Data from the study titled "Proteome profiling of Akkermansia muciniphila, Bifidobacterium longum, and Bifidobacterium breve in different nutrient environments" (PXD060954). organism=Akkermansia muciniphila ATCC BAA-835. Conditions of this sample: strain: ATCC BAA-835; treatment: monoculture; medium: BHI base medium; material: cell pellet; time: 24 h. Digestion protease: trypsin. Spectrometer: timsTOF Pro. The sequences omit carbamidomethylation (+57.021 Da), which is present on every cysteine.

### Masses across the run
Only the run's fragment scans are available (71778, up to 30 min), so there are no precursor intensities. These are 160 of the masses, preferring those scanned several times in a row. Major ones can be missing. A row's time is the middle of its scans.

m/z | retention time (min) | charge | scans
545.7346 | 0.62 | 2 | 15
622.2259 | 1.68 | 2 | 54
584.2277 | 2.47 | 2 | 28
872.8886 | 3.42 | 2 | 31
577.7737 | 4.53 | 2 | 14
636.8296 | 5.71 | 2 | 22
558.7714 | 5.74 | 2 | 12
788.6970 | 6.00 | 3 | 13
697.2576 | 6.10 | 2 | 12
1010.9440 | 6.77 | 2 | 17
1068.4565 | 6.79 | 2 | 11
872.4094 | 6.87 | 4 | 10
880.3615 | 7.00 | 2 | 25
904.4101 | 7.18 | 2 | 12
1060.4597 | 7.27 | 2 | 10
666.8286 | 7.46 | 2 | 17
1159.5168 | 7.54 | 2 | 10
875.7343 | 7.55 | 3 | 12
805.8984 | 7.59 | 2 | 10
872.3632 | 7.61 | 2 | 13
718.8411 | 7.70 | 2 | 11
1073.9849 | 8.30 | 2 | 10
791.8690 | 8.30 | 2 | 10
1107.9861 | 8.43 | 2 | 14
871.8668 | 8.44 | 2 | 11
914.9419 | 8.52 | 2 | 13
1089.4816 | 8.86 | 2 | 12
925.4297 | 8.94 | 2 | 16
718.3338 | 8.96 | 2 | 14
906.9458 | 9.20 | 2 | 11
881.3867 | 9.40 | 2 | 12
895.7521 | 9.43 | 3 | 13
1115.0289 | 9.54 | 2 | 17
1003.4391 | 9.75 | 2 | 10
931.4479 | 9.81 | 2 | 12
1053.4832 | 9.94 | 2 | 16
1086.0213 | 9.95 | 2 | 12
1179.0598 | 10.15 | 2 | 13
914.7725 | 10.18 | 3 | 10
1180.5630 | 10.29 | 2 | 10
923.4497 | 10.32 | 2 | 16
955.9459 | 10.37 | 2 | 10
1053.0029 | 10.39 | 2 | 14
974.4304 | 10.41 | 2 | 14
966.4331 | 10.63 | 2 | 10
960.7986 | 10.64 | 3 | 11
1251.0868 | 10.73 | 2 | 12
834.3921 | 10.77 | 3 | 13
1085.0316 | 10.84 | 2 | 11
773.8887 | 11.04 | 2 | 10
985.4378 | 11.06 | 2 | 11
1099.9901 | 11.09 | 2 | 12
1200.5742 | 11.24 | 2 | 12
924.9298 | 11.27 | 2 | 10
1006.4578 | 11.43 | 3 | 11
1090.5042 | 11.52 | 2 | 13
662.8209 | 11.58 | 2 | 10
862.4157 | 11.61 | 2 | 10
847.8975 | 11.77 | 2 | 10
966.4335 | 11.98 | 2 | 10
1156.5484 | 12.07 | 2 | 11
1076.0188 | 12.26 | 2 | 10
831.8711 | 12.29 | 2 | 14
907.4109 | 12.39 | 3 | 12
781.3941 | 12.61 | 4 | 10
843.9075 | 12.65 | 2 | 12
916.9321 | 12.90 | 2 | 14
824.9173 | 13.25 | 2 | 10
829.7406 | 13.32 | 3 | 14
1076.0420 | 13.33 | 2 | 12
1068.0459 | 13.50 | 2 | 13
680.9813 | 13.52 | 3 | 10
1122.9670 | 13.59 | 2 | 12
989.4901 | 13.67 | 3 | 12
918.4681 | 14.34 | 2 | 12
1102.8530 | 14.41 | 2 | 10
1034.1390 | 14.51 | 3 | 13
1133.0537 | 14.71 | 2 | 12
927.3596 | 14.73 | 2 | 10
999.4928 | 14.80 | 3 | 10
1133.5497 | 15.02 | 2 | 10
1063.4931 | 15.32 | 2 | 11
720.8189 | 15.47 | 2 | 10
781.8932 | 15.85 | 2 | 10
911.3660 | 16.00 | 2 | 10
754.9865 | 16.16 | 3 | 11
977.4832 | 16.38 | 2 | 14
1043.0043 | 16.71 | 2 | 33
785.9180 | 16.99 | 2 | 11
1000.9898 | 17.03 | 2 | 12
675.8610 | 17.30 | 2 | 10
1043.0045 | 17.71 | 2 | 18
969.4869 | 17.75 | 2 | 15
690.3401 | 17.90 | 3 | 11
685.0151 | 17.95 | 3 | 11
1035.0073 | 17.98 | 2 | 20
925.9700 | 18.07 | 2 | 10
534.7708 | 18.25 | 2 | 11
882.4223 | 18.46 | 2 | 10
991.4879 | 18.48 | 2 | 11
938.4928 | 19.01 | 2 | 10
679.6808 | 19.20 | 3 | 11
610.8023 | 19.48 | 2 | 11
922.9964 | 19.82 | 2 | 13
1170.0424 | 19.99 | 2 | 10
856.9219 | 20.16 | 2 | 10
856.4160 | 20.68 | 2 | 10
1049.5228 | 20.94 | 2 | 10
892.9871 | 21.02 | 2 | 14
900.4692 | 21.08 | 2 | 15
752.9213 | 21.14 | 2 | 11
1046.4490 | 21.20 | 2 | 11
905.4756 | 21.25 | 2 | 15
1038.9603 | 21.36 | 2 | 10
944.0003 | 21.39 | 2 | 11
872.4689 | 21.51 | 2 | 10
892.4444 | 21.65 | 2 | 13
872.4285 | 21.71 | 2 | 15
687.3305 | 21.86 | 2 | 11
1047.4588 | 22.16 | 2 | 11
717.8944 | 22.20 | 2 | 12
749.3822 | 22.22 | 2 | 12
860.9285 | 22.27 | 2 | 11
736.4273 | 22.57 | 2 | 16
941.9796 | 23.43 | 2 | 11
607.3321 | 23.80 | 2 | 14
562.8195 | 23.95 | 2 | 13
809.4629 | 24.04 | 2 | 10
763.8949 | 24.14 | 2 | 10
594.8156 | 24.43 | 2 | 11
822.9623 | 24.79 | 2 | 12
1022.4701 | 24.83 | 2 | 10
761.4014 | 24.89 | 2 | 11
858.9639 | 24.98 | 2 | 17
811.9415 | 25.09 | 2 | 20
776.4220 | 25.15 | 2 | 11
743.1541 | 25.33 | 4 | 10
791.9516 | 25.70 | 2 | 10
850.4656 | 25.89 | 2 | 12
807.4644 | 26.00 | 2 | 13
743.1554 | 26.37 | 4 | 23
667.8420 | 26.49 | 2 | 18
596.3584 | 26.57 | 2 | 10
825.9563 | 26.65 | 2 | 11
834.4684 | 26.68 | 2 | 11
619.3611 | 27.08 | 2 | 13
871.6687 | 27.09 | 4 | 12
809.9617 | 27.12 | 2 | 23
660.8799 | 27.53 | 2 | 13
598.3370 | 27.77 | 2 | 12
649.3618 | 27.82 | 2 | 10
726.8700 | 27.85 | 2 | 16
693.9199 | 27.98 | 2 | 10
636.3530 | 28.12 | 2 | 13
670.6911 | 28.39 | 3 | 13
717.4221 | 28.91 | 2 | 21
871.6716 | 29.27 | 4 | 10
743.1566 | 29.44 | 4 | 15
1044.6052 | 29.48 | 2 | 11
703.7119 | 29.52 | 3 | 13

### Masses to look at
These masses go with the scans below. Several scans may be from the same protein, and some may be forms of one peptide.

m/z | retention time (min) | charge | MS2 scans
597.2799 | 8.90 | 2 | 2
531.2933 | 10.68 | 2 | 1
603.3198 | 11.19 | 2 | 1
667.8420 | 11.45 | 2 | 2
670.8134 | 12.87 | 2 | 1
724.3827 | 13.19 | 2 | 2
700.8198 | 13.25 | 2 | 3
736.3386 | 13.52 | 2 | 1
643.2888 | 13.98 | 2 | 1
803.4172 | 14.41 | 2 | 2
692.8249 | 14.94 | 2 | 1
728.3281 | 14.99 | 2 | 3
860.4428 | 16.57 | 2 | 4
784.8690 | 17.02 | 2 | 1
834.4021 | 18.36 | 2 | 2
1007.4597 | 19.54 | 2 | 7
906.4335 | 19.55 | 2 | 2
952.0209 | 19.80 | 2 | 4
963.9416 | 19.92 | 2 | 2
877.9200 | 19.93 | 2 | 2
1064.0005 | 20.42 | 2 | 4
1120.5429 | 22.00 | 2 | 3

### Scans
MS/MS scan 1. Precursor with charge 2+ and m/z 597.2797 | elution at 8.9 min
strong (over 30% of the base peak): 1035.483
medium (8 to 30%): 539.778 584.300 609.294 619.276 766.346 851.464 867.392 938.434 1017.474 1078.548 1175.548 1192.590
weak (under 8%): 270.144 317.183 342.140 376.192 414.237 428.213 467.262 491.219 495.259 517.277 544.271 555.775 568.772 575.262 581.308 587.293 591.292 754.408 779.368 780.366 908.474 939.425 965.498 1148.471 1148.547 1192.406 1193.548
Fragment ions: y3 +NSR 376.192; y4 +D 491.219; y5 +Q 619.276; y6 +F 766.346; y7 +T 867.392; y8 +A 938.434; y9 +P 1035.483; y10²⁺ +T 568.772; b5 428.213; y9-H2O 1017.474; prec 1193.548; internal TPA 270.144
ID: GTPATFQDNSR
Match confidence: near certain, 99%

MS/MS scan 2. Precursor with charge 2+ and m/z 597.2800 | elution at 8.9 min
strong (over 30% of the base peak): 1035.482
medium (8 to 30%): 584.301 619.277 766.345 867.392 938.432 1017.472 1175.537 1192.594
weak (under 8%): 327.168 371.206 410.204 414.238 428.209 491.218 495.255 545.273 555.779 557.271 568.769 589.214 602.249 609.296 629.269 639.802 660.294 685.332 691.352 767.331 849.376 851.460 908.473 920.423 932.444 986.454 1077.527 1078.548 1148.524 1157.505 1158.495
The same precursor as scan 1 and at about the same time. Recurring here: scan 1's b5, y4, y5, y6, y7, y8, y9 and y10²⁺.
Fragment ions: y4 491.218; y5 +Q 619.277; y6 +F 766.345; y7 +T 867.392; y8 +A 938.432; y9 +P 1035.482; y10²⁺ +T 568.769; b4 327.168; b5 +T 428.209; y5-NH3 602.249; y7-H2O 849.376; y8-H2O 920.423; y9-H2O 1017.472; b5-H2O 410.204; b6-H2O 557.271; b7-H2O 685.332; internal PATFQ 545.273; internal PATFQD 660.294
ID: GTPATFQDNSR
Match confidence: near certain, 99%

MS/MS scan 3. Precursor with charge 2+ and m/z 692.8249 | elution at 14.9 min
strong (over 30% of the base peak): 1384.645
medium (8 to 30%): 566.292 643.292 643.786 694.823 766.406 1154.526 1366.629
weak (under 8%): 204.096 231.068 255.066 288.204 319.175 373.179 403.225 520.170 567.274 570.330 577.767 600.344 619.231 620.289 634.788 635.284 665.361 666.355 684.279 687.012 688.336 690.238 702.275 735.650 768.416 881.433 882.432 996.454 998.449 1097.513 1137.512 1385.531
Fragment ions: y2 +IR 288.204; y3 +D 403.225; y4 +Y 566.292; y5 +V 665.361; y6 +T 766.406; y7 +D 881.433; y8 +D 996.454; y9 +T 1097.513; y10 +G 1154.526; y10²⁺ 577.767; y11²⁺ +M 643.292; b6 619.231; y10-NH3 1137.512; y11-NH3²⁺ 634.788; b7-H2O 702.275; prec 1384.645
ID: VMGTDDTVYDIR
Match confidence: near certain, 99%

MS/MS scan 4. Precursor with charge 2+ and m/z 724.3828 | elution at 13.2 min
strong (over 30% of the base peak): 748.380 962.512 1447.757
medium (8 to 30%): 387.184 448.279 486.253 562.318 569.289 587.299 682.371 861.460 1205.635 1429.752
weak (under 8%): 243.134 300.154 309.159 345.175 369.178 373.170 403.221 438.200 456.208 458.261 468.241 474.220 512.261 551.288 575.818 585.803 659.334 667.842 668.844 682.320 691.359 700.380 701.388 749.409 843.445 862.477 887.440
Fragment ions: y4 448.279; y5 +N 562.318; y6 +E 691.359; y7 +G 748.380; y8 +L 861.460; y9 +T 962.512; y12 +GSV 1205.635; y13²⁺ +E 667.842; b2 +IE 243.134; b3 +G 300.154; b4 +S 387.184; b5 +V 486.253; b6 +T 587.299; b7 +L 700.380; y8-H2O 843.445; y13-NH3²⁺ 659.334; b4-H2O 369.178; b5-H2O 468.241; b6-H2O 569.289; b7-H2O 682.371; a5 458.261; prec 1447.757; internal GSVT 345.175; internal EGSV 373.170
ID: IEGSVTLGENTTVK
Match confidence: near certain, 99%

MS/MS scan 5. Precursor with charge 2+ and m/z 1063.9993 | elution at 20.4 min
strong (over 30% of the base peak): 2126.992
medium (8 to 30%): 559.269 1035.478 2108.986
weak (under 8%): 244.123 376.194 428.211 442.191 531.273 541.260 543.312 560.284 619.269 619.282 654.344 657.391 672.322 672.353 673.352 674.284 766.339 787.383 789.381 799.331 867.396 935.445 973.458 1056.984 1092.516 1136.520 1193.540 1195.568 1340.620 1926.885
Compared with scan 2, this peptide measures about 933.44 Da heavier. Shared peaks include scan 2's y5, y6, y7 and y9.
Fragment ions: y3 +NSR 376.194; y5 +QD 619.282; y6 +F 766.339; y7 +T 867.396; y9 +PA 1035.478; y10 +T 1136.520; y11 +G 1193.540; y12 +F 1340.620; y18 1926.885; b6 559.269; b7 +L 672.353; b8 +D 787.383; b11 +FGT 1092.516; b5-H2O 442.191; b6-H2O 541.260; b7-H2O 654.344; b10-H2O 973.458; a6 531.273; prec 2126.992
ID: LSDGSVLDFGTPATFQDNSR
Match confidence: near certain, 99%

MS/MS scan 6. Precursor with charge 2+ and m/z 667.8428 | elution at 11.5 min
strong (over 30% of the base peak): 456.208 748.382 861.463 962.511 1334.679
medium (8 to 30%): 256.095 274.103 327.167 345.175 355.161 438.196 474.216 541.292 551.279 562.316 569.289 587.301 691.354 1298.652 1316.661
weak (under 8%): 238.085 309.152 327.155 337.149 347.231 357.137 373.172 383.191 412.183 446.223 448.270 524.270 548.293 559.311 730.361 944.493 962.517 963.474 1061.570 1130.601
Against scan 4, the neutral mass is about 113.08 Da lighter. Shared peaks include that scan's y4, y5, y6, y7, y8 and y9. Moved by the same mass: scan 4's b4 to 274.103 (b3 here), b5 to 373.172 (b4 here), b6 to 474.216 (b5 here), b7 to 587.301 (b6 here).
Fragment ions: y3 +TVK 347.231; y4 +T 448.270; y5 +N 562.316; y6 +E 691.354; y7 +G 748.382; y8 +L 861.463; y9 +T 962.517; y10 +V 1061.570; b3 +EGS 274.103; b4 +V 373.172; b5 +T 474.216; b6 +L 587.301; y7-H2O 730.361; y9-H2O 944.493; y11-H2O 1130.601; b3-H2O 256.095; b4-H2O 355.161; b5-H2O 456.208; b6-H2O 569.289; a4 345.175; a5 446.223; prec 1334.679
ID: EGSVTLGENTTVK
Match confidence: near certain, 99%

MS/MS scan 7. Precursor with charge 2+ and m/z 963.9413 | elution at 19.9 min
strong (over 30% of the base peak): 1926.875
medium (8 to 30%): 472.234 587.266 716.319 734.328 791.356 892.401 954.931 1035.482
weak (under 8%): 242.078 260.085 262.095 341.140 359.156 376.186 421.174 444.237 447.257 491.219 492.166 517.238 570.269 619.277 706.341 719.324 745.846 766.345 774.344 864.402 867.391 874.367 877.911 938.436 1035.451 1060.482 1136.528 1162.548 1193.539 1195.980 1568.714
Against scan 5, the neutral mass is about 200.12 Da lighter. Shared peaks include scan 5's y5, y6, y7, y9, y10 and y11. Moved by the same mass: scan 5's b6 to 359.156 (b4 here), b7 to 472.234 (b5 here), b8 to 587.266 (b6 here), b11 to 892.401 (b9 here).
Fragment ions: y4 491.219; y5 +Q 619.277; y6 +F 766.345; y7 +T 867.391; y8 +A 938.436; y9 +P 1035.482; y10 +T 1136.528; y11 +G 1193.539; y14 +LDF 1568.714; y16²⁺ +SV 877.911; b3 +DGS 260.085; b4 +V 359.156; b5 +L 472.234; b6 +D 587.266; b7 +F 734.328; b8 +G 791.356; b9 +T 892.401; b11 +PA 1060.482; y13-H2O²⁺ 719.324; b3-H2O 242.078; b4-H2O 341.140; b7-H2O 716.319; a7 706.341; a9 864.402; prec-H2O²⁺ 954.931; prec 1926.875; internal LDF 376.186
ID: DGSVLDFGTPATFQDNSR
Match confidence: near certain, 99%

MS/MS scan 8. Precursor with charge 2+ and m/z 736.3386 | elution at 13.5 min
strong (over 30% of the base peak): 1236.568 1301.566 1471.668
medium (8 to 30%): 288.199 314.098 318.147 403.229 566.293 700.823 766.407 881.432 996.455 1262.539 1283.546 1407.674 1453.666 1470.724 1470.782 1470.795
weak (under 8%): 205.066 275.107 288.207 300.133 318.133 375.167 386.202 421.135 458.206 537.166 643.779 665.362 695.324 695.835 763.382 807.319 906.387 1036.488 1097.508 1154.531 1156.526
Compared with scan 3, this peptide measures about 87.03 Da heavier. The peaks in common include that scan's y3, y4, y5, y6, y7, y8, y9 and y10.
Fragment ions: y2 +IR 288.207; y3 +D 403.229; y4 +Y 566.293; y5 +V 665.362; y6 +T 766.407; y7 +D 881.432; y8 +D 996.455; y9 +T 1097.508; y10 +G 1154.531; y11 +M(ox) 1301.566; y12²⁺ +V 700.823; b3 +AVM(ox) 318.147; b4 +G 375.167; b8 807.319; b9 +V 906.387; y3-NH3 386.202; y11-H2O 1283.546; b3-H2O 300.133; b5-H2O 458.206; prec 1471.668; internal M(ox)GTD 421.135
ID: AVM(ox)GTDDTVYDIR
Match confidence: near certain, 99%

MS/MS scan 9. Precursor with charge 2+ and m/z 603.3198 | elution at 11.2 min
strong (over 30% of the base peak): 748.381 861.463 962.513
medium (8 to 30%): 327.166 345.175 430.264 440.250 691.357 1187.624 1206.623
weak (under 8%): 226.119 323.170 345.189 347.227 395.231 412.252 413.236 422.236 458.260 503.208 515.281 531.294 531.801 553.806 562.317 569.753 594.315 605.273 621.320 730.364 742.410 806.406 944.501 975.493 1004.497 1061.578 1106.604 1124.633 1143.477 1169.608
Relative to scan 6, the neutral mass is about 129.05 Da lighter. The peaks in common include scan 6's y3, y5, y6, y7, y8, y9 and y10. Shifted by that mass: scan 6's b5 to 345.175 (b4 here), b6 to 458.260 (b5 here).
Fragment ions: y3 +TVK 347.227; y5 +NT 562.317; y6 +E 691.357; y7 +G 748.381; y8 +L 861.463; y9 +T 962.513; y10 +V 1061.578; y10²⁺ 531.294; b4 345.175; b5 +L 458.260; b6 +G 515.281; y4-H2O 430.264; y7-H2O 730.364; y9-H2O 944.501; b3-H2O 226.119; b4-H2O 327.166; b5-H2O 440.250; prec-H2O²⁺ 594.315; y10²⁺ M+1 531.801
ID: GSVTLGENTTVK
Match confidence: near certain, 99%

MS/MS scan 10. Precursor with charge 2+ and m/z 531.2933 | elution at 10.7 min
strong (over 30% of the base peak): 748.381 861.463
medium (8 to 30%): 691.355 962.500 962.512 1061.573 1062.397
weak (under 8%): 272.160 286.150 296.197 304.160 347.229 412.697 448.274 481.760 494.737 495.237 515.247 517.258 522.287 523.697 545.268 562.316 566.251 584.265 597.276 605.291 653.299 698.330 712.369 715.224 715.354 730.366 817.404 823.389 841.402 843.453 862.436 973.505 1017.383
Compared with scan 9, this peptide measures about 144.05 Da lighter. Recurring here: scan 9's y3, y5, y6, y7, y8 and y9.
Fragment ions: y3 +TVK 347.229; y4 +T 448.274; y5 +N 562.316; y6 +E 691.355; y7 +G 748.381; y8 +L 861.463; y9 +T 962.512; y9²⁺ 481.760; b7 715.354; y7-H2O 730.366; y8-H2O 843.453; b3-H2O 296.197; b7-NH3 698.330; prec-H2O²⁺ 522.287; prec 1061.573; internal TLG 272.160
ID: VTLGENTTVK
Match confidence: near certain, 99%

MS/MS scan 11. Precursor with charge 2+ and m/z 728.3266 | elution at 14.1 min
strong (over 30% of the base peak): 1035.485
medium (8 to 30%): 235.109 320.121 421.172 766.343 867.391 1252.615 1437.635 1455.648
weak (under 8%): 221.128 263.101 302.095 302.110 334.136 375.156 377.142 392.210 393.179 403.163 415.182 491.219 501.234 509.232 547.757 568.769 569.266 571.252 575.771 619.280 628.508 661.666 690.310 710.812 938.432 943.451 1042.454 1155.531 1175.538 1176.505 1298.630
Compared with scan 2, the neutral mass is about 262.09 Da heavier. Shared peaks include scan 2's y4, y5, y6, y7, y8, y9 and y10²⁺. Shifted by that mass: that scan's b5 to 690.310 (b7 here).
Fragment ions: y4 491.219; y5 +Q 619.280; y6 +F 766.343; y7 +T 867.391; y8 +A 938.432; y9 +P 1035.485; y10²⁺ +T 568.769; b2 +DF 263.101; b3 +G 320.121; b4 +T 421.172; b7 +PAT 690.310; y9-H2O²⁺ 509.232; y11-H2O 1175.538; b3-H2O 302.110; b4-H2O 403.163; b6-H2O 571.252; b11-H2O 1176.505; a2 235.109; a4 393.179; prec 1455.648
ID: DFGTPATFQDNSR
Match confidence: near certain, 99%

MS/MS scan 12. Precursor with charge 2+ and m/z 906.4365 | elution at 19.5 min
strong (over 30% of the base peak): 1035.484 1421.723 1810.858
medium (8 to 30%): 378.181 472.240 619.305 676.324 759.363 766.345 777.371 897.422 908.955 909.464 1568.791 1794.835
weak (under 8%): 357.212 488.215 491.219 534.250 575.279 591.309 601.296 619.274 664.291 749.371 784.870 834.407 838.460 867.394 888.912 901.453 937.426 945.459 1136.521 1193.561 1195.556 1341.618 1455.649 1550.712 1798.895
Compared with scan 7, the neutral mass is about 115.01 Da lighter. Shared peaks include that scan's y4, y5, y6, y7, y9 and y10. Moved by the same mass: that scan's b7 to 619.305 (b6 here), b11 to 945.459 (b10 here).
Fragment ions: y4 491.219; y5 +Q 619.274; y6 +F 766.345; y7 +T 867.394; y9 +PA 1035.484; y10 +T 1136.521; y13 +DFG 1455.649; y14²⁺ +L 784.870; y15²⁺ +V 834.407; b4 357.212; b5 +D 472.240; b6 +F 619.305; b7 +G 676.324; b8 +T 777.371; b10 +PA 945.459; b12 +TF 1193.561; b15 +QDN 1550.712; b6-H2O 601.296; b8-H2O 759.363; a6 591.309; prec-H2O²⁺ 897.422
ID: GSVLDFGTPATFQDNSR
Match confidence: very likely, 90%

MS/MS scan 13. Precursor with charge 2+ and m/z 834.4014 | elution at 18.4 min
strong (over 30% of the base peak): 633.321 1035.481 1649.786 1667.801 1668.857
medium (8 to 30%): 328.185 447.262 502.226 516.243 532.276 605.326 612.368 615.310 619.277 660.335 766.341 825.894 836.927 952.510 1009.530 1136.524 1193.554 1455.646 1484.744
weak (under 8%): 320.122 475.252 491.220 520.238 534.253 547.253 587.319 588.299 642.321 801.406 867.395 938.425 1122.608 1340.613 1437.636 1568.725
Against scan 12, this peptide measures about 144.07 Da lighter. The peaks in common include that scan's y4, y5, y6, y7, y9, y10 and y13. Shifted by that mass: scan 12's b10 to 801.406 (b8 here).
Fragment ions: y4 491.220; y5 +Q 619.277; y6 +F 766.341; y7 +T 867.395; y8 +A 938.425; y9 +P 1035.481; y10 +T 1136.524; y11 +G 1193.554; y12 +F 1340.613; y13 +D 1455.646; y14 +L 1568.725; b3 +VLD 328.185; b4 +F 475.252; b5 +G 532.276; b6 +T 633.321; b8 +PA 801.406; y13-H2O 1437.636; b6-H2O 615.310; a6 605.326; prec-NH3²⁺ 825.894; prec 1667.801; internal DFG 320.122
ID: VLDFGTPATFQDNSR
Match confidence: near certain, 99%

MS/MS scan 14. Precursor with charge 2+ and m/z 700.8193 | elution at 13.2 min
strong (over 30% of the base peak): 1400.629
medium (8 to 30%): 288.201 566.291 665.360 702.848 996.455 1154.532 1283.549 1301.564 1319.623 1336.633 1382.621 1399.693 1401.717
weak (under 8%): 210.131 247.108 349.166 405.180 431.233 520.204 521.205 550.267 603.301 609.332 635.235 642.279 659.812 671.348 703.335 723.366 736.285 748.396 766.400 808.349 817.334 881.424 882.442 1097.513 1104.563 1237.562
Compared with scan 3, this peptide measures about 15.99 Da heavier. Shared peaks include that scan's y2, y4, y5, y6, y7, y8, y9 and y10. Moved by the same mass: that scan's b6 to 635.235.
Fragment ions: y2 +IR 288.201; y4 +YD 566.291; y5 +V 665.360; y6 +T 766.400; y7 +D 881.424; y8 +D 996.455; y9 +T 1097.513; y10 +G 1154.532; y11 +M(ox) 1301.564; b2 +VM(ox) 247.108; b4 +GT 405.180; b5 +D 520.204; b6 +D 635.235; b7 +T 736.285; y6-H2O 748.396; y11-CH4SO 1237.562; y11-H2O 1283.549; y11-H2O²⁺ 642.279; b8-H2O 817.334; prec 1400.629
ID: VM(ox)GTDDTVYDIR
Match confidence: near certain, 99%

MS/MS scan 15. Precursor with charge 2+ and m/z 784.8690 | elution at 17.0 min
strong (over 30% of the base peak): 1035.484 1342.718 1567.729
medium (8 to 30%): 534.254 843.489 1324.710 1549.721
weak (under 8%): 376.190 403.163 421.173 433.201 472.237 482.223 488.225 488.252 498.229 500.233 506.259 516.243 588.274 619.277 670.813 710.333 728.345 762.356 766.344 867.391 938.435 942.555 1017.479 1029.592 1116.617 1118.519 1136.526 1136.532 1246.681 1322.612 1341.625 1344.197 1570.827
Relative to scan 13, this peptide measures about 99.06 Da lighter. The peaks in common include scan 13's y5, y6, y7, y8, y9 and y10. Shifted by that mass: that scan's b4 to 376.190 (b3 here), b5 to 433.201 (b4 here), b6 to 534.254 (b5 here).
Fragment ions: y5 619.277; y6 +F 766.344; y7 +T 867.391; y8 +A 938.435; y9 +P 1035.484; y10 +T 1136.532; y12²⁺ +FG 670.813; b3 +LDF 376.190; b4 +G 433.201; b5 +T 534.254; y9-H2O 1017.479; y10-H2O 1118.519; y11-H2O²⁺ 588.274; y12-H2O 1322.612; b5-H2O 516.243; a5 506.259; internal DFGT 421.173
ID: LDFGTPATFQDNSR
Match confidence: near certain, 99%

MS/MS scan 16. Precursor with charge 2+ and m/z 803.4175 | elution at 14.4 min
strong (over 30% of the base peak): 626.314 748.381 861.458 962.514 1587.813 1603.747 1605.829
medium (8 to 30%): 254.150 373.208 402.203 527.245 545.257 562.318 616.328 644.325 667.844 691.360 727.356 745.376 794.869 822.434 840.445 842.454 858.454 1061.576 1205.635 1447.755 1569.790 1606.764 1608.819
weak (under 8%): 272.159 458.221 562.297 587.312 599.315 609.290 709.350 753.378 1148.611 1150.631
Compared with scan 4, the neutral mass is about 158.07 Da heavier. Shared peaks include that scan's y5, y6, y7, y8, y9, y12 and y13²⁺. Shifted by that mass: that scan's b3 to 458.221 (b5 here), b4 to 545.257 (b6 here), b5 to 644.325 (b7 here), b6 to 745.376 (b8 here), b7 to 858.454 (b9 here).
Fragment ions: y5 562.318; y6 +E 691.360; y7 +G 748.381; y8 +L 861.458; y9 +T 962.514; y10 +V 1061.576; y11 +S 1148.611; y12 +G 1205.635; y13²⁺ +E 667.844; y14 +I 1447.755; b3 +GTI 272.159; b5 +EG 458.221; b6 +S 545.257; b7 +V 644.325; b8 +T 745.376; b9 +L 858.454; b3-H2O 254.150; b6-H2O 527.245; b7-H2O 626.314; b8-H2O 727.356; b9-H2O 840.445; a7 616.328; prec 1605.829
ID: GTIEGSVTLGENTTVK
Match confidence: near certain, 99%

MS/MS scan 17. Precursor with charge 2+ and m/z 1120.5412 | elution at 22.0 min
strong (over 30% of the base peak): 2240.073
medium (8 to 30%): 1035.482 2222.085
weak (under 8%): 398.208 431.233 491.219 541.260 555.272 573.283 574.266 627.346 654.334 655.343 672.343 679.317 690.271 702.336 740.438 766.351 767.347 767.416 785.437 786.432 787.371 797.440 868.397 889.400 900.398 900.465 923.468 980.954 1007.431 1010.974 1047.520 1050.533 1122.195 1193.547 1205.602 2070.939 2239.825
Compared with scan 5, the neutral mass is about 113.08 Da heavier. Recurring here: scan 5's y6, y9 and y11. Shifted by that mass: that scan's b6 to 672.343 (b7 here), b7 to 785.437 (b8 here), b8 to 900.465 (b9 here), b11 to 1205.602 (b12 here).
Fragment ions: y4 491.219; y6 +FQ 766.351; y9 +PAT 1035.482; y11 +GT 1193.547; b6 573.283; b7 +V 672.343; b8 +L 785.437; b9 +D 900.465; b10 +F 1047.520; b12 +GT 1205.602; b6-H2O 555.272; b7-H2O 654.334; b8-H2O 767.416; prec 2240.073
ID: LLSDGSVLDFGTPATFQDNSR
Match confidence: very likely, 90%

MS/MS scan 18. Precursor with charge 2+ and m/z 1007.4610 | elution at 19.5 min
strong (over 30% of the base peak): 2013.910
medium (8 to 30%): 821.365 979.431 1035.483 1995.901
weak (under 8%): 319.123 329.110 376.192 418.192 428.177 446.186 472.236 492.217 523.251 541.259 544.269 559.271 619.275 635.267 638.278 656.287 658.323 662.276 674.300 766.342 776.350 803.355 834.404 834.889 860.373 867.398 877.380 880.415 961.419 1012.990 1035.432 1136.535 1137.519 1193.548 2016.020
Compared with scan 7, the neutral mass is about 87.04 Da heavier. Shared peaks include scan 7's y5, y6, y7, y9, y10 and y11. Moved by the same mass: that scan's b4 to 446.186 (b5 here), b5 to 559.271 (b6 here), b6 to 674.300 (b7 here), b7 to 821.365 (b8 here), b9 to 979.431 (b10 here).
Fragment ions: y3 +NSR 376.192; y5 +QD 619.275; y6 +F 766.342; y7 +T 867.398; y9 +PA 1035.483; y10 +T 1136.535; y11 +G 1193.548; y15²⁺ 834.404; b5 446.186; b6 +L 559.271; b7 +D 674.300; b8 +F 821.365; b10 +GT 979.431; y14-NH3²⁺ 776.350; b4-H2O 329.110; b5-H2O 428.177; b6-H2O 541.259; b7-H2O 656.287; b8-H2O 803.355; b9-H2O 860.373; b10-H2O 961.419; a5 418.192; prec 2013.910
ID: SDGSVLDFGTPATFQDNSR
Match confidence: near certain, 99%

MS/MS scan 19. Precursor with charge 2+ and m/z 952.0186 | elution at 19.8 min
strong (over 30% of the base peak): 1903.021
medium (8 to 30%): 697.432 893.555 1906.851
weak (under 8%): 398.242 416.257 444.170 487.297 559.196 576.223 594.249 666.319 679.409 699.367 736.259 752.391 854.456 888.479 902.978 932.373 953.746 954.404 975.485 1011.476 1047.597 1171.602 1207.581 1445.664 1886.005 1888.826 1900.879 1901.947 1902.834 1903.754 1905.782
Fragment ions: y3 +QLR 416.257; y4 +A 487.297; y6 +PL 697.432; y8 +PV 893.555; b4 398.242; b7 +VSD 699.367; y10-NH3 1047.597; b8-H2O 752.391
ID: VGIQVSDAS(-h2o)GNPVPLAQLR
Match confidence: long shot, 30%

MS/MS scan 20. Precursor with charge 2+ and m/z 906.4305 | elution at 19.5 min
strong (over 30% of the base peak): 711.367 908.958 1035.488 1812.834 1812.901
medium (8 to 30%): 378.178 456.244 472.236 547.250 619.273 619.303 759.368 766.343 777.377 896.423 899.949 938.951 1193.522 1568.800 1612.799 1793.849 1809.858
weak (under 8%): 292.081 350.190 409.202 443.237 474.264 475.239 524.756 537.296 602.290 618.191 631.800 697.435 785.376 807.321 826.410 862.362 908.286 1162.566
The same precursor as scan 12 and at about the same time. Shared peaks include scan 12's b5, b6, b8, y5, y6 and y9.
Fragment ions: y5 619.273; y6 +F 766.343; y9 +PAT 1035.488; b5 472.236; b6 +F 619.303; b8 +GT 777.377; b8-H2O 759.368
ID: GSVLDFGTPATFQDNSR
Match confidence: very likely, 90%

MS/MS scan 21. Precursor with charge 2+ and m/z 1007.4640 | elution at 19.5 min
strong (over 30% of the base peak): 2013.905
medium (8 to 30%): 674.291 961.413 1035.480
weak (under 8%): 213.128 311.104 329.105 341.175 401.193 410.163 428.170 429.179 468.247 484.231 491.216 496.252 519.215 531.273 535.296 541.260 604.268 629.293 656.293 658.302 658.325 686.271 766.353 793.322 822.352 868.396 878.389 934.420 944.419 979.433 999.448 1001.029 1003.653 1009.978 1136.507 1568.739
The same precursor as scan 18 and at about the same time. The peaks in common include that scan's b7, b10, y6 and y9.
Fragment ions: y4 491.216; y6 +FQ 766.353; y9 +PAT 1035.480; y14 1568.739; b7 674.291; b9 +FG 878.389; b10 +T 979.433; b4-H2O 329.105; b5-H2O 428.170; b6-H2O 541.260; b7-H2O 656.293; b10-H2O 961.413; prec 2013.905
ID: SDGSVLDFGTPATFQDNSR
Match confidence: very likely, 90%

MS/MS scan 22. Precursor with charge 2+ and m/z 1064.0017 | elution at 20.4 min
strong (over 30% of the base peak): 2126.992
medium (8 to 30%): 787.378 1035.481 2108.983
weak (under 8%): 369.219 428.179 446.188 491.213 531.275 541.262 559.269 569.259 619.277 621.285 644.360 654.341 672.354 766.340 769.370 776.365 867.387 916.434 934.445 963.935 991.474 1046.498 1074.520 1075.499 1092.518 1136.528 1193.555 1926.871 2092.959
The same precursor as scan 5 and at about the same time. Recurring here: scan 5's b11, y5, y6, y7, y9, y10, y11 and y18.
Fragment ions: y4 491.213; y5 +Q 619.277; y6 +F 766.340; y7 +T 867.387; y9 +PA 1035.481; y10 +T 1136.528; y11 +G 1193.555; y18 1926.871; y18²⁺ 963.935; b6 559.269; b7 +L 672.354; b8 +D 787.378; b9 +F 934.445; b10 +G 991.474; b11 +T 1092.518; b6-H2O 541.262; b7-H2O 654.341; b8-H2O 769.370; b9-H2O 916.434; a6 531.275; a7 644.360; prec 2126.992
ID: LSDGSVLDFGTPATFQDNSR
Match confidence: near certain, 99%

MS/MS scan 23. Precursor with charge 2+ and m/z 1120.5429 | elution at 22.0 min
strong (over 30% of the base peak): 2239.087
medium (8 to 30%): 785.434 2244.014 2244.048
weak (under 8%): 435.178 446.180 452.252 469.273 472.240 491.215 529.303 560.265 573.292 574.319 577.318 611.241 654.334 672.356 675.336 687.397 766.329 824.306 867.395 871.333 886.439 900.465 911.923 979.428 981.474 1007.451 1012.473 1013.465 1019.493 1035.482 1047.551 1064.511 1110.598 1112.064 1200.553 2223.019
Same precursor as scan 17 and at about the same time. Shared peaks include that scan's b6, b7, b8, b9, y4 and y9.
Fragment ions: y4 491.215; y7 +TFQ 867.395; y9 +PA 1035.482; y19²⁺ 1007.451; b6 573.292; b7 +V 672.356; b8 +L 785.434; b9 +D 900.465; b10 +F 1047.551; y10-NH3²⁺ 560.265; b7-H2O 654.334
ID: LLSDGSVLDFGTPATFQDNSR
Match confidence: very likely, 90%

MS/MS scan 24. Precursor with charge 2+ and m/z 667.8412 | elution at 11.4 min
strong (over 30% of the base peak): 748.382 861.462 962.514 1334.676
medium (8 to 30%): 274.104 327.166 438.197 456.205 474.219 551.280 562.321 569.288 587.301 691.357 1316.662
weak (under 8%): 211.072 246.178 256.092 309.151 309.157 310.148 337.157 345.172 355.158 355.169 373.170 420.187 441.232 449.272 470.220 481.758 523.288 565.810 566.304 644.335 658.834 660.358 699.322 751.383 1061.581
The same precursor as scan 6 and at about the same time. Shared peaks include scan 6's b5, b6, y5, y6, y7, y8, y9 and y10.
Fragment ions: y2 +VK 246.178; y5 +NTT 562.321; y6 +E 691.357; y7 +G 748.382; y8 +L 861.462; y9 +T 962.514; y9²⁺ 481.758; y10 +V 1061.581; b3 +EGS 274.104; b4 +V 373.170; b5 +T 474.219; b6 +L 587.301; b7 +G 644.335; y11-H2O²⁺ 565.810; y11-NH3²⁺ 566.304; b3-H2O 256.092; b4-H2O 355.158; b5-H2O 456.205; b6-H2O 569.288; prec-H2O²⁺ 658.834; prec 1334.676
ID: EGSVTLGENTTVK
Match confidence: near certain, 99%

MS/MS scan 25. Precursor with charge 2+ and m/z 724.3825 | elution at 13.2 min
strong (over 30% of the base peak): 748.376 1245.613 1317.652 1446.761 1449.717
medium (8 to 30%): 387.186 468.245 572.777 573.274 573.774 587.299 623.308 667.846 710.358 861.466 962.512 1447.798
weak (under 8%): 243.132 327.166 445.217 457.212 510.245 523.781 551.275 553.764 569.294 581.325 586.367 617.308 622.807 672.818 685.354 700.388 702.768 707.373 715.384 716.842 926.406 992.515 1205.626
Same precursor as scan 4 and at about the same time. Shared peaks include scan 4's b4, b6, b7, y7, y8, y9, y12 and y13²⁺.
Fragment ions: y7 748.376; y8 +L 861.466; y9 +T 962.512; y12 +GSV 1205.626; y13²⁺ +E 667.846; b2 +IE 243.132; b4 +GS 387.186; b6 +VT 587.299; b7 +L 700.388; y13-NH3 1317.652; b5-H2O 468.245; b6-H2O 569.294; prec-H2O²⁺ 715.384
ID: IEGSVTLGENTTVK
Match confidence: very likely, 90%

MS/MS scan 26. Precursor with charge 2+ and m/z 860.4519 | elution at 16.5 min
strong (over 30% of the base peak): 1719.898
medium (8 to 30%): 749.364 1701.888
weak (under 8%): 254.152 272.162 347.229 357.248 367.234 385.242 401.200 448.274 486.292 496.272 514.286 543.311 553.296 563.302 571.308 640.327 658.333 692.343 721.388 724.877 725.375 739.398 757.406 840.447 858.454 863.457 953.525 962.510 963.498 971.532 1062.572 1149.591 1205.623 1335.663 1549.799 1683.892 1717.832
Fragment ions: y3 +TVK 347.229; y4 +T 448.274; y5 +N(deam) 563.302; y6 +E 692.343; y7 +G 749.364; y9 +TL 963.498; y10 +V 1062.572; y11 +S 1149.591; y13 +EG 1335.663; y14²⁺ +I 724.877; y15 +T 1549.799; b3 +LGT 272.162; b4 +I 385.242; b5 +E 514.286; b6 +G 571.308; b7 +S 658.333; b8 +V 757.406; b9 +T 858.454; b10 +L 971.532; b3-H2O 254.152; b4-H2O 367.234; b5-H2O 496.272; b6-H2O 553.296; b7-H2O 640.327; b8-H2O 739.398; b9-H2O 840.447; b10-H2O 953.525; a4 357.248; a5 486.292; a6 543.311; prec 1719.898; internal GTIE 401.200; y14²⁺ M+1 725.375
ID: LGTIEGSVTLGEN(deam)TTVK
Match confidence: near certain, 99%

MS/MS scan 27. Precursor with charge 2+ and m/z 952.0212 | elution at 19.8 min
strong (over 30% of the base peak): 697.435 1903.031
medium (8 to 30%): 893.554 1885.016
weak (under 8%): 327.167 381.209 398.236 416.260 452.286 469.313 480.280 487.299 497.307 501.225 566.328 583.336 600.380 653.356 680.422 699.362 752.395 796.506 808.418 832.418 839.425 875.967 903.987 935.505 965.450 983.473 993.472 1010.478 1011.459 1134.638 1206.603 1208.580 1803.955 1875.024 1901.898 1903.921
Fragment ions: y3 +QLR 416.260; y4 +A 487.299; y5 +L 600.380; y6 +P 697.435; y7 +V 796.506; y8 +P 893.554; y18 1803.955; b4 398.236; b5 +V 497.307; b7 +SD 699.362; b9 +AS(-h2o) 839.425; b11 +GN 1010.478; b13 +PV 1206.603; y16-H2O²⁺ 808.418; b4-NH3 381.209; b5-NH3 480.280; b6-H2O 566.328; b8-H2O 752.395; b11-NH3 993.472; a5 469.313; prec 1903.031
ID: VGIQVSDAS(-h2o)GNPVPLAQLR
Match confidence: toss-up, 50%
Close rivals: VGIQVS(-h2o)DASGNPVPLAQLR (long shot, 20%); VGIQVSD(-h2o)ASGNPVPLAQLR (long shot, 10%)
The peaks do not settle the modification site.

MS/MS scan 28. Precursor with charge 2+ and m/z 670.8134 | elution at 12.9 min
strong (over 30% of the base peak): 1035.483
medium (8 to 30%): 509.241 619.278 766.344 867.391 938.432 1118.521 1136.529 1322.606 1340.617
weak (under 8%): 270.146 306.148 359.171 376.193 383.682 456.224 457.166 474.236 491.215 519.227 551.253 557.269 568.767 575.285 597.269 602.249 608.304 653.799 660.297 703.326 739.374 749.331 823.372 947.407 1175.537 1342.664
Compared with scan 11, this peptide measures about 115.03 Da lighter. Shared peaks include that scan's y4, y5, y6, y7, y8, y9 and y10²⁺. Moved by the same mass: that scan's b4 to 306.148 (b3 here), b7 to 575.285 (b6 here).
Fragment ions: y3 +NSR 376.193; y4 +D 491.215; y5 +Q 619.278; y6 +F 766.344; y6²⁺ 383.682; y7 +T 867.391; y8 +A 938.432; y9 +P 1035.483; y10 +T 1136.529; y10²⁺ 568.767; y11²⁺ +G 597.269; b3 +FGT 306.148; b5 +PA 474.236; b6 +T 575.285; y3-NH3 359.171; y5-NH3 602.249; y6-NH3 749.331; y9-H2O²⁺ 509.241; y10-H2O 1118.521; y11-H2O 1175.537; b5-H2O 456.224; b6-H2O 557.269; b9-H2O 947.407; prec 1340.617; internal TPA 270.146; internal PATFQD 660.297
ID: FGTPATFQDNSR
Match confidence: near certain, 99%

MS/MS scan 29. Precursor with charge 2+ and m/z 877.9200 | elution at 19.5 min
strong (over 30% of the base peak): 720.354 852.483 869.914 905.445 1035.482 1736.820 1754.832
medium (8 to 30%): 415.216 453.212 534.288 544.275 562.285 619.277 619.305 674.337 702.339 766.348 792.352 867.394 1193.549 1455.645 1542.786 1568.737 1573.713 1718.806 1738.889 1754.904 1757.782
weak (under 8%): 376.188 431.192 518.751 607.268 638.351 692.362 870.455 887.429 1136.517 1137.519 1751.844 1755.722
Compared with scan 20, the neutral mass is about 57.02 Da lighter. Shared peaks include scan 20's y5, y6 and y9. Shifted by that mass: scan 20's b5 to 415.216 (b4 here), b6 to 562.285 (b5 here), b8 to 720.354 (b7 here).
Fragment ions: y3 +NSR 376.188; y5 +QD 619.277; y6 +F 766.348; y7 +T 867.394; y9 +PA 1035.482; y11 +GT 1193.549; y13 +DF 1455.645; y14 +L 1568.737; b4 415.216; b5 +F 562.285; b6 +G 619.305; b7 +T 720.354; b5-H2O 544.275; b7-H2O 702.339; a5 534.288; a7 692.362; prec 1754.832
ID: SVLDFGTPATFQDNSR
Match confidence: near certain, 99%

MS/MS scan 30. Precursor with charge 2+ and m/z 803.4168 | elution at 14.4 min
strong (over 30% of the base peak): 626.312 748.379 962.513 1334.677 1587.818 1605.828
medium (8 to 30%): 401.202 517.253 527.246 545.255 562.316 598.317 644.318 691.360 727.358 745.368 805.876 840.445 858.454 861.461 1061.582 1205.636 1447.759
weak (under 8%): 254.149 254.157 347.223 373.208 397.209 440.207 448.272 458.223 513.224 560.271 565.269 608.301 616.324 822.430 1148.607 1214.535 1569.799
Same precursor as scan 16 and at about the same time. The peaks in common include that scan's y6, y7, y8, y9, y10, y11, y12 and y14.
Fragment ions: y3 +TVK 347.223; y4 +T 448.272; y5 +N 562.316; y6 +E 691.360; y7 +G 748.379; y8 +L 861.461; y9 +T 962.513; y10 +V 1061.582; y11 +S 1148.607; y12 +G 1205.636; y13 +E 1334.677; y14 +I 1447.759; b4 401.202; b5 +G 458.223; b6 +S 545.255; b7 +V 644.318; b8 +T 745.368; b9 +L 858.454; b3-H2O 254.149; b5-H2O 440.207; b6-H2O 527.246; b7-H2O 626.312; b8-H2O 727.358; b9-H2O 840.445; a4 373.208; a7 616.324; prec 1605.828
ID: GTIEGSVTLGENTTVK
Match confidence: near certain, 99%

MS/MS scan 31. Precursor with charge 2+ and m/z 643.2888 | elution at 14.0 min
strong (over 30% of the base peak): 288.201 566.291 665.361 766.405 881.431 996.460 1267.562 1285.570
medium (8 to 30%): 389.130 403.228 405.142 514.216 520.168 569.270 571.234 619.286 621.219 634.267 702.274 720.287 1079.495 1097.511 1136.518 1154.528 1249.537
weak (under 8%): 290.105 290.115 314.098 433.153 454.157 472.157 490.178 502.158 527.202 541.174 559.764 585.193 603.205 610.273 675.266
Against scan 3, this peptide measures about 99.07 Da lighter. The peaks in common include that scan's y3, y4, y5, y6, y7, y8, y9 and y10. Shifted by that mass: that scan's b6 to 520.168 (b5 here).
Fragment ions: y2 +IR 288.201; y3 +D 403.228; y4 +Y 566.291; y5 +V 665.361; y6 +T 766.405; y7 +D 881.431; y8 +D 996.460; y9 +T 1097.511; y10 +G 1154.528; b3 +MGT 290.115; b4 +D 405.142; b5 +D 520.168; b6 +T 621.219; b7 +V 720.287; y9-H2O 1079.495; y10-H2O 1136.518; b5-H2O 502.158; b6-H2O 603.205; b7-H2O 702.274; prec 1285.570; internal GTDD 389.130; internal TDDT 433.153
ID: MGTDDTVYDIR
Match confidence: near certain, 99%

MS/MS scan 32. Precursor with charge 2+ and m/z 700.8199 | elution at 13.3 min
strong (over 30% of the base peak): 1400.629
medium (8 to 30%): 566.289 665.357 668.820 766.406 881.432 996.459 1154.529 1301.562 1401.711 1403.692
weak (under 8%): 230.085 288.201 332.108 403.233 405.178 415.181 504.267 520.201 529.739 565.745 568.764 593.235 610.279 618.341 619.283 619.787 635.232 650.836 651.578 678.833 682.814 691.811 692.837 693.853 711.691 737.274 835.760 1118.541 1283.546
Same precursor as scan 14 and at about the same time. Recurring here: scan 14's y2, y4, y5, y6, y7, y8, y10 and y11.
Fragment ions: y2 +IR 288.201; y3 +D 403.233; y4 +Y 566.289; y5 +V 665.357; y6 +T 766.406; y7 +D 881.432; y8 +D 996.459; y10 +GT 1154.529; y11 +M(ox) 1301.562; b4 405.178; b5 +D 520.201; b6 +D 635.232; y10-H2O²⁺ 568.764; y11-H2O 1283.546; prec-CH4SO²⁺ 668.820; prec-H2O²⁺ 691.811; prec 1400.629; internal TDD 332.108
ID: VM(ox)GTDDTVYDIR
Match confidence: near certain, 99%

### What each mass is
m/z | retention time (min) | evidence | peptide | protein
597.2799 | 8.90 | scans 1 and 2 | GTPATFQDNSR | Outer membrane autotransporter barrel domain protein (B2UPY9)
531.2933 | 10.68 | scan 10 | VTLGENTTVK | Outer membrane autotransporter barrel domain protein (B2UPY9)
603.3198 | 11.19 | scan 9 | GSVTLGENTTVK | Outer membrane autotransporter barrel domain protein (B2UPY9)
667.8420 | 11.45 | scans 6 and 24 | EGSVTLGENTTVK | Outer membrane autotransporter barrel domain protein (B2UPY9)
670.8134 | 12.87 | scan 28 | FGTPATFQDNSR | Outer membrane autotransporter barrel domain protein (B2UPY9)
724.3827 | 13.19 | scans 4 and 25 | IEGSVTLGENTTVK | Outer membrane autotransporter barrel domain protein (B2UPY9)
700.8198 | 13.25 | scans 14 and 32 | VM(ox)GTDDTVYDIR | Outer membrane autotransporter barrel domain protein (B2UPY9)
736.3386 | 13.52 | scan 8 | AVM(ox)GTDDTVYDIR | Outer membrane autotransporter barrel domain protein (B2UPY9)
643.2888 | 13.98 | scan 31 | MGTDDTVYDIR | Outer membrane autotransporter barrel domain protein (B2UPY9)
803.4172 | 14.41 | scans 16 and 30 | GTIEGSVTLGENTTVK | Outer membrane autotransporter barrel domain protein (B2UPY9)
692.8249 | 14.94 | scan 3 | VMGTDDTVYDIR | Outer membrane autotransporter barrel domain protein (B2UPY9)
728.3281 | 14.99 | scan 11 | DFGTPATFQDNSR | Outer membrane autotransporter barrel domain protein (B2UPY9)
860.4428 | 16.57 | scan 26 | LGTIEGSVTLGEN(deam)TTVK | Outer membrane autotransporter barrel domain protein (B2UPY9)
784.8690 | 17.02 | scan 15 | LDFGTPATFQDNSR | Outer membrane autotransporter barrel domain protein (B2UPY9)
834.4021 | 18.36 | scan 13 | VLDFGTPATFQDNSR | Outer membrane autotransporter barrel domain protein (B2UPY9)
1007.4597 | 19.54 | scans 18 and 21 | SDGSVLDFGTPATFQDNSR | Outer membrane autotransporter barrel domain protein (B2UPY9)
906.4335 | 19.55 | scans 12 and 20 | GSVLDFGTPATFQDNSR | Outer membrane autotransporter barrel domain protein (B2UPY9)
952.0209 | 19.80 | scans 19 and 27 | VGIQVSDAS(-h2o)GNPVPLAQLR (site uncertain) | Outer membrane autotransporter barrel domain protein (B2UPY9)
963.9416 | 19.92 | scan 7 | DGSVLDFGTPATFQDNSR | Outer membrane autotransporter barrel domain protein (B2UPY9)
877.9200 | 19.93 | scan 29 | SVLDFGTPATFQDNSR | Outer membrane autotransporter barrel domain protein (B2UPY9)
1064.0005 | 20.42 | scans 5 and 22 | LSDGSVLDFGTPATFQDNSR | Outer membrane autotransporter barrel domain protein (B2UPY9)
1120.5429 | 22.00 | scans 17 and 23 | LLSDGSVLDFGTPATFQDNSR | Outer membrane autotransporter barrel domain protein (B2UPY9)

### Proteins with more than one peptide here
- Scans 1, 2, 3, 4, 5, 6, 7, 8, 9, 10, 11, 12, 13, 14, 15, 16, 17, 18, 20, 21, 22, 23, 24, 25, 26, 27, 28, 29, 30, 31 and 32: 21 peptides of Outer membrane autotransporter barrel domain protein (Amuc_0687, B2UPY9). These scans cover residues 334-350, 535-547 and 573-612 of its 1044 residues. Scan 19 may belong here too.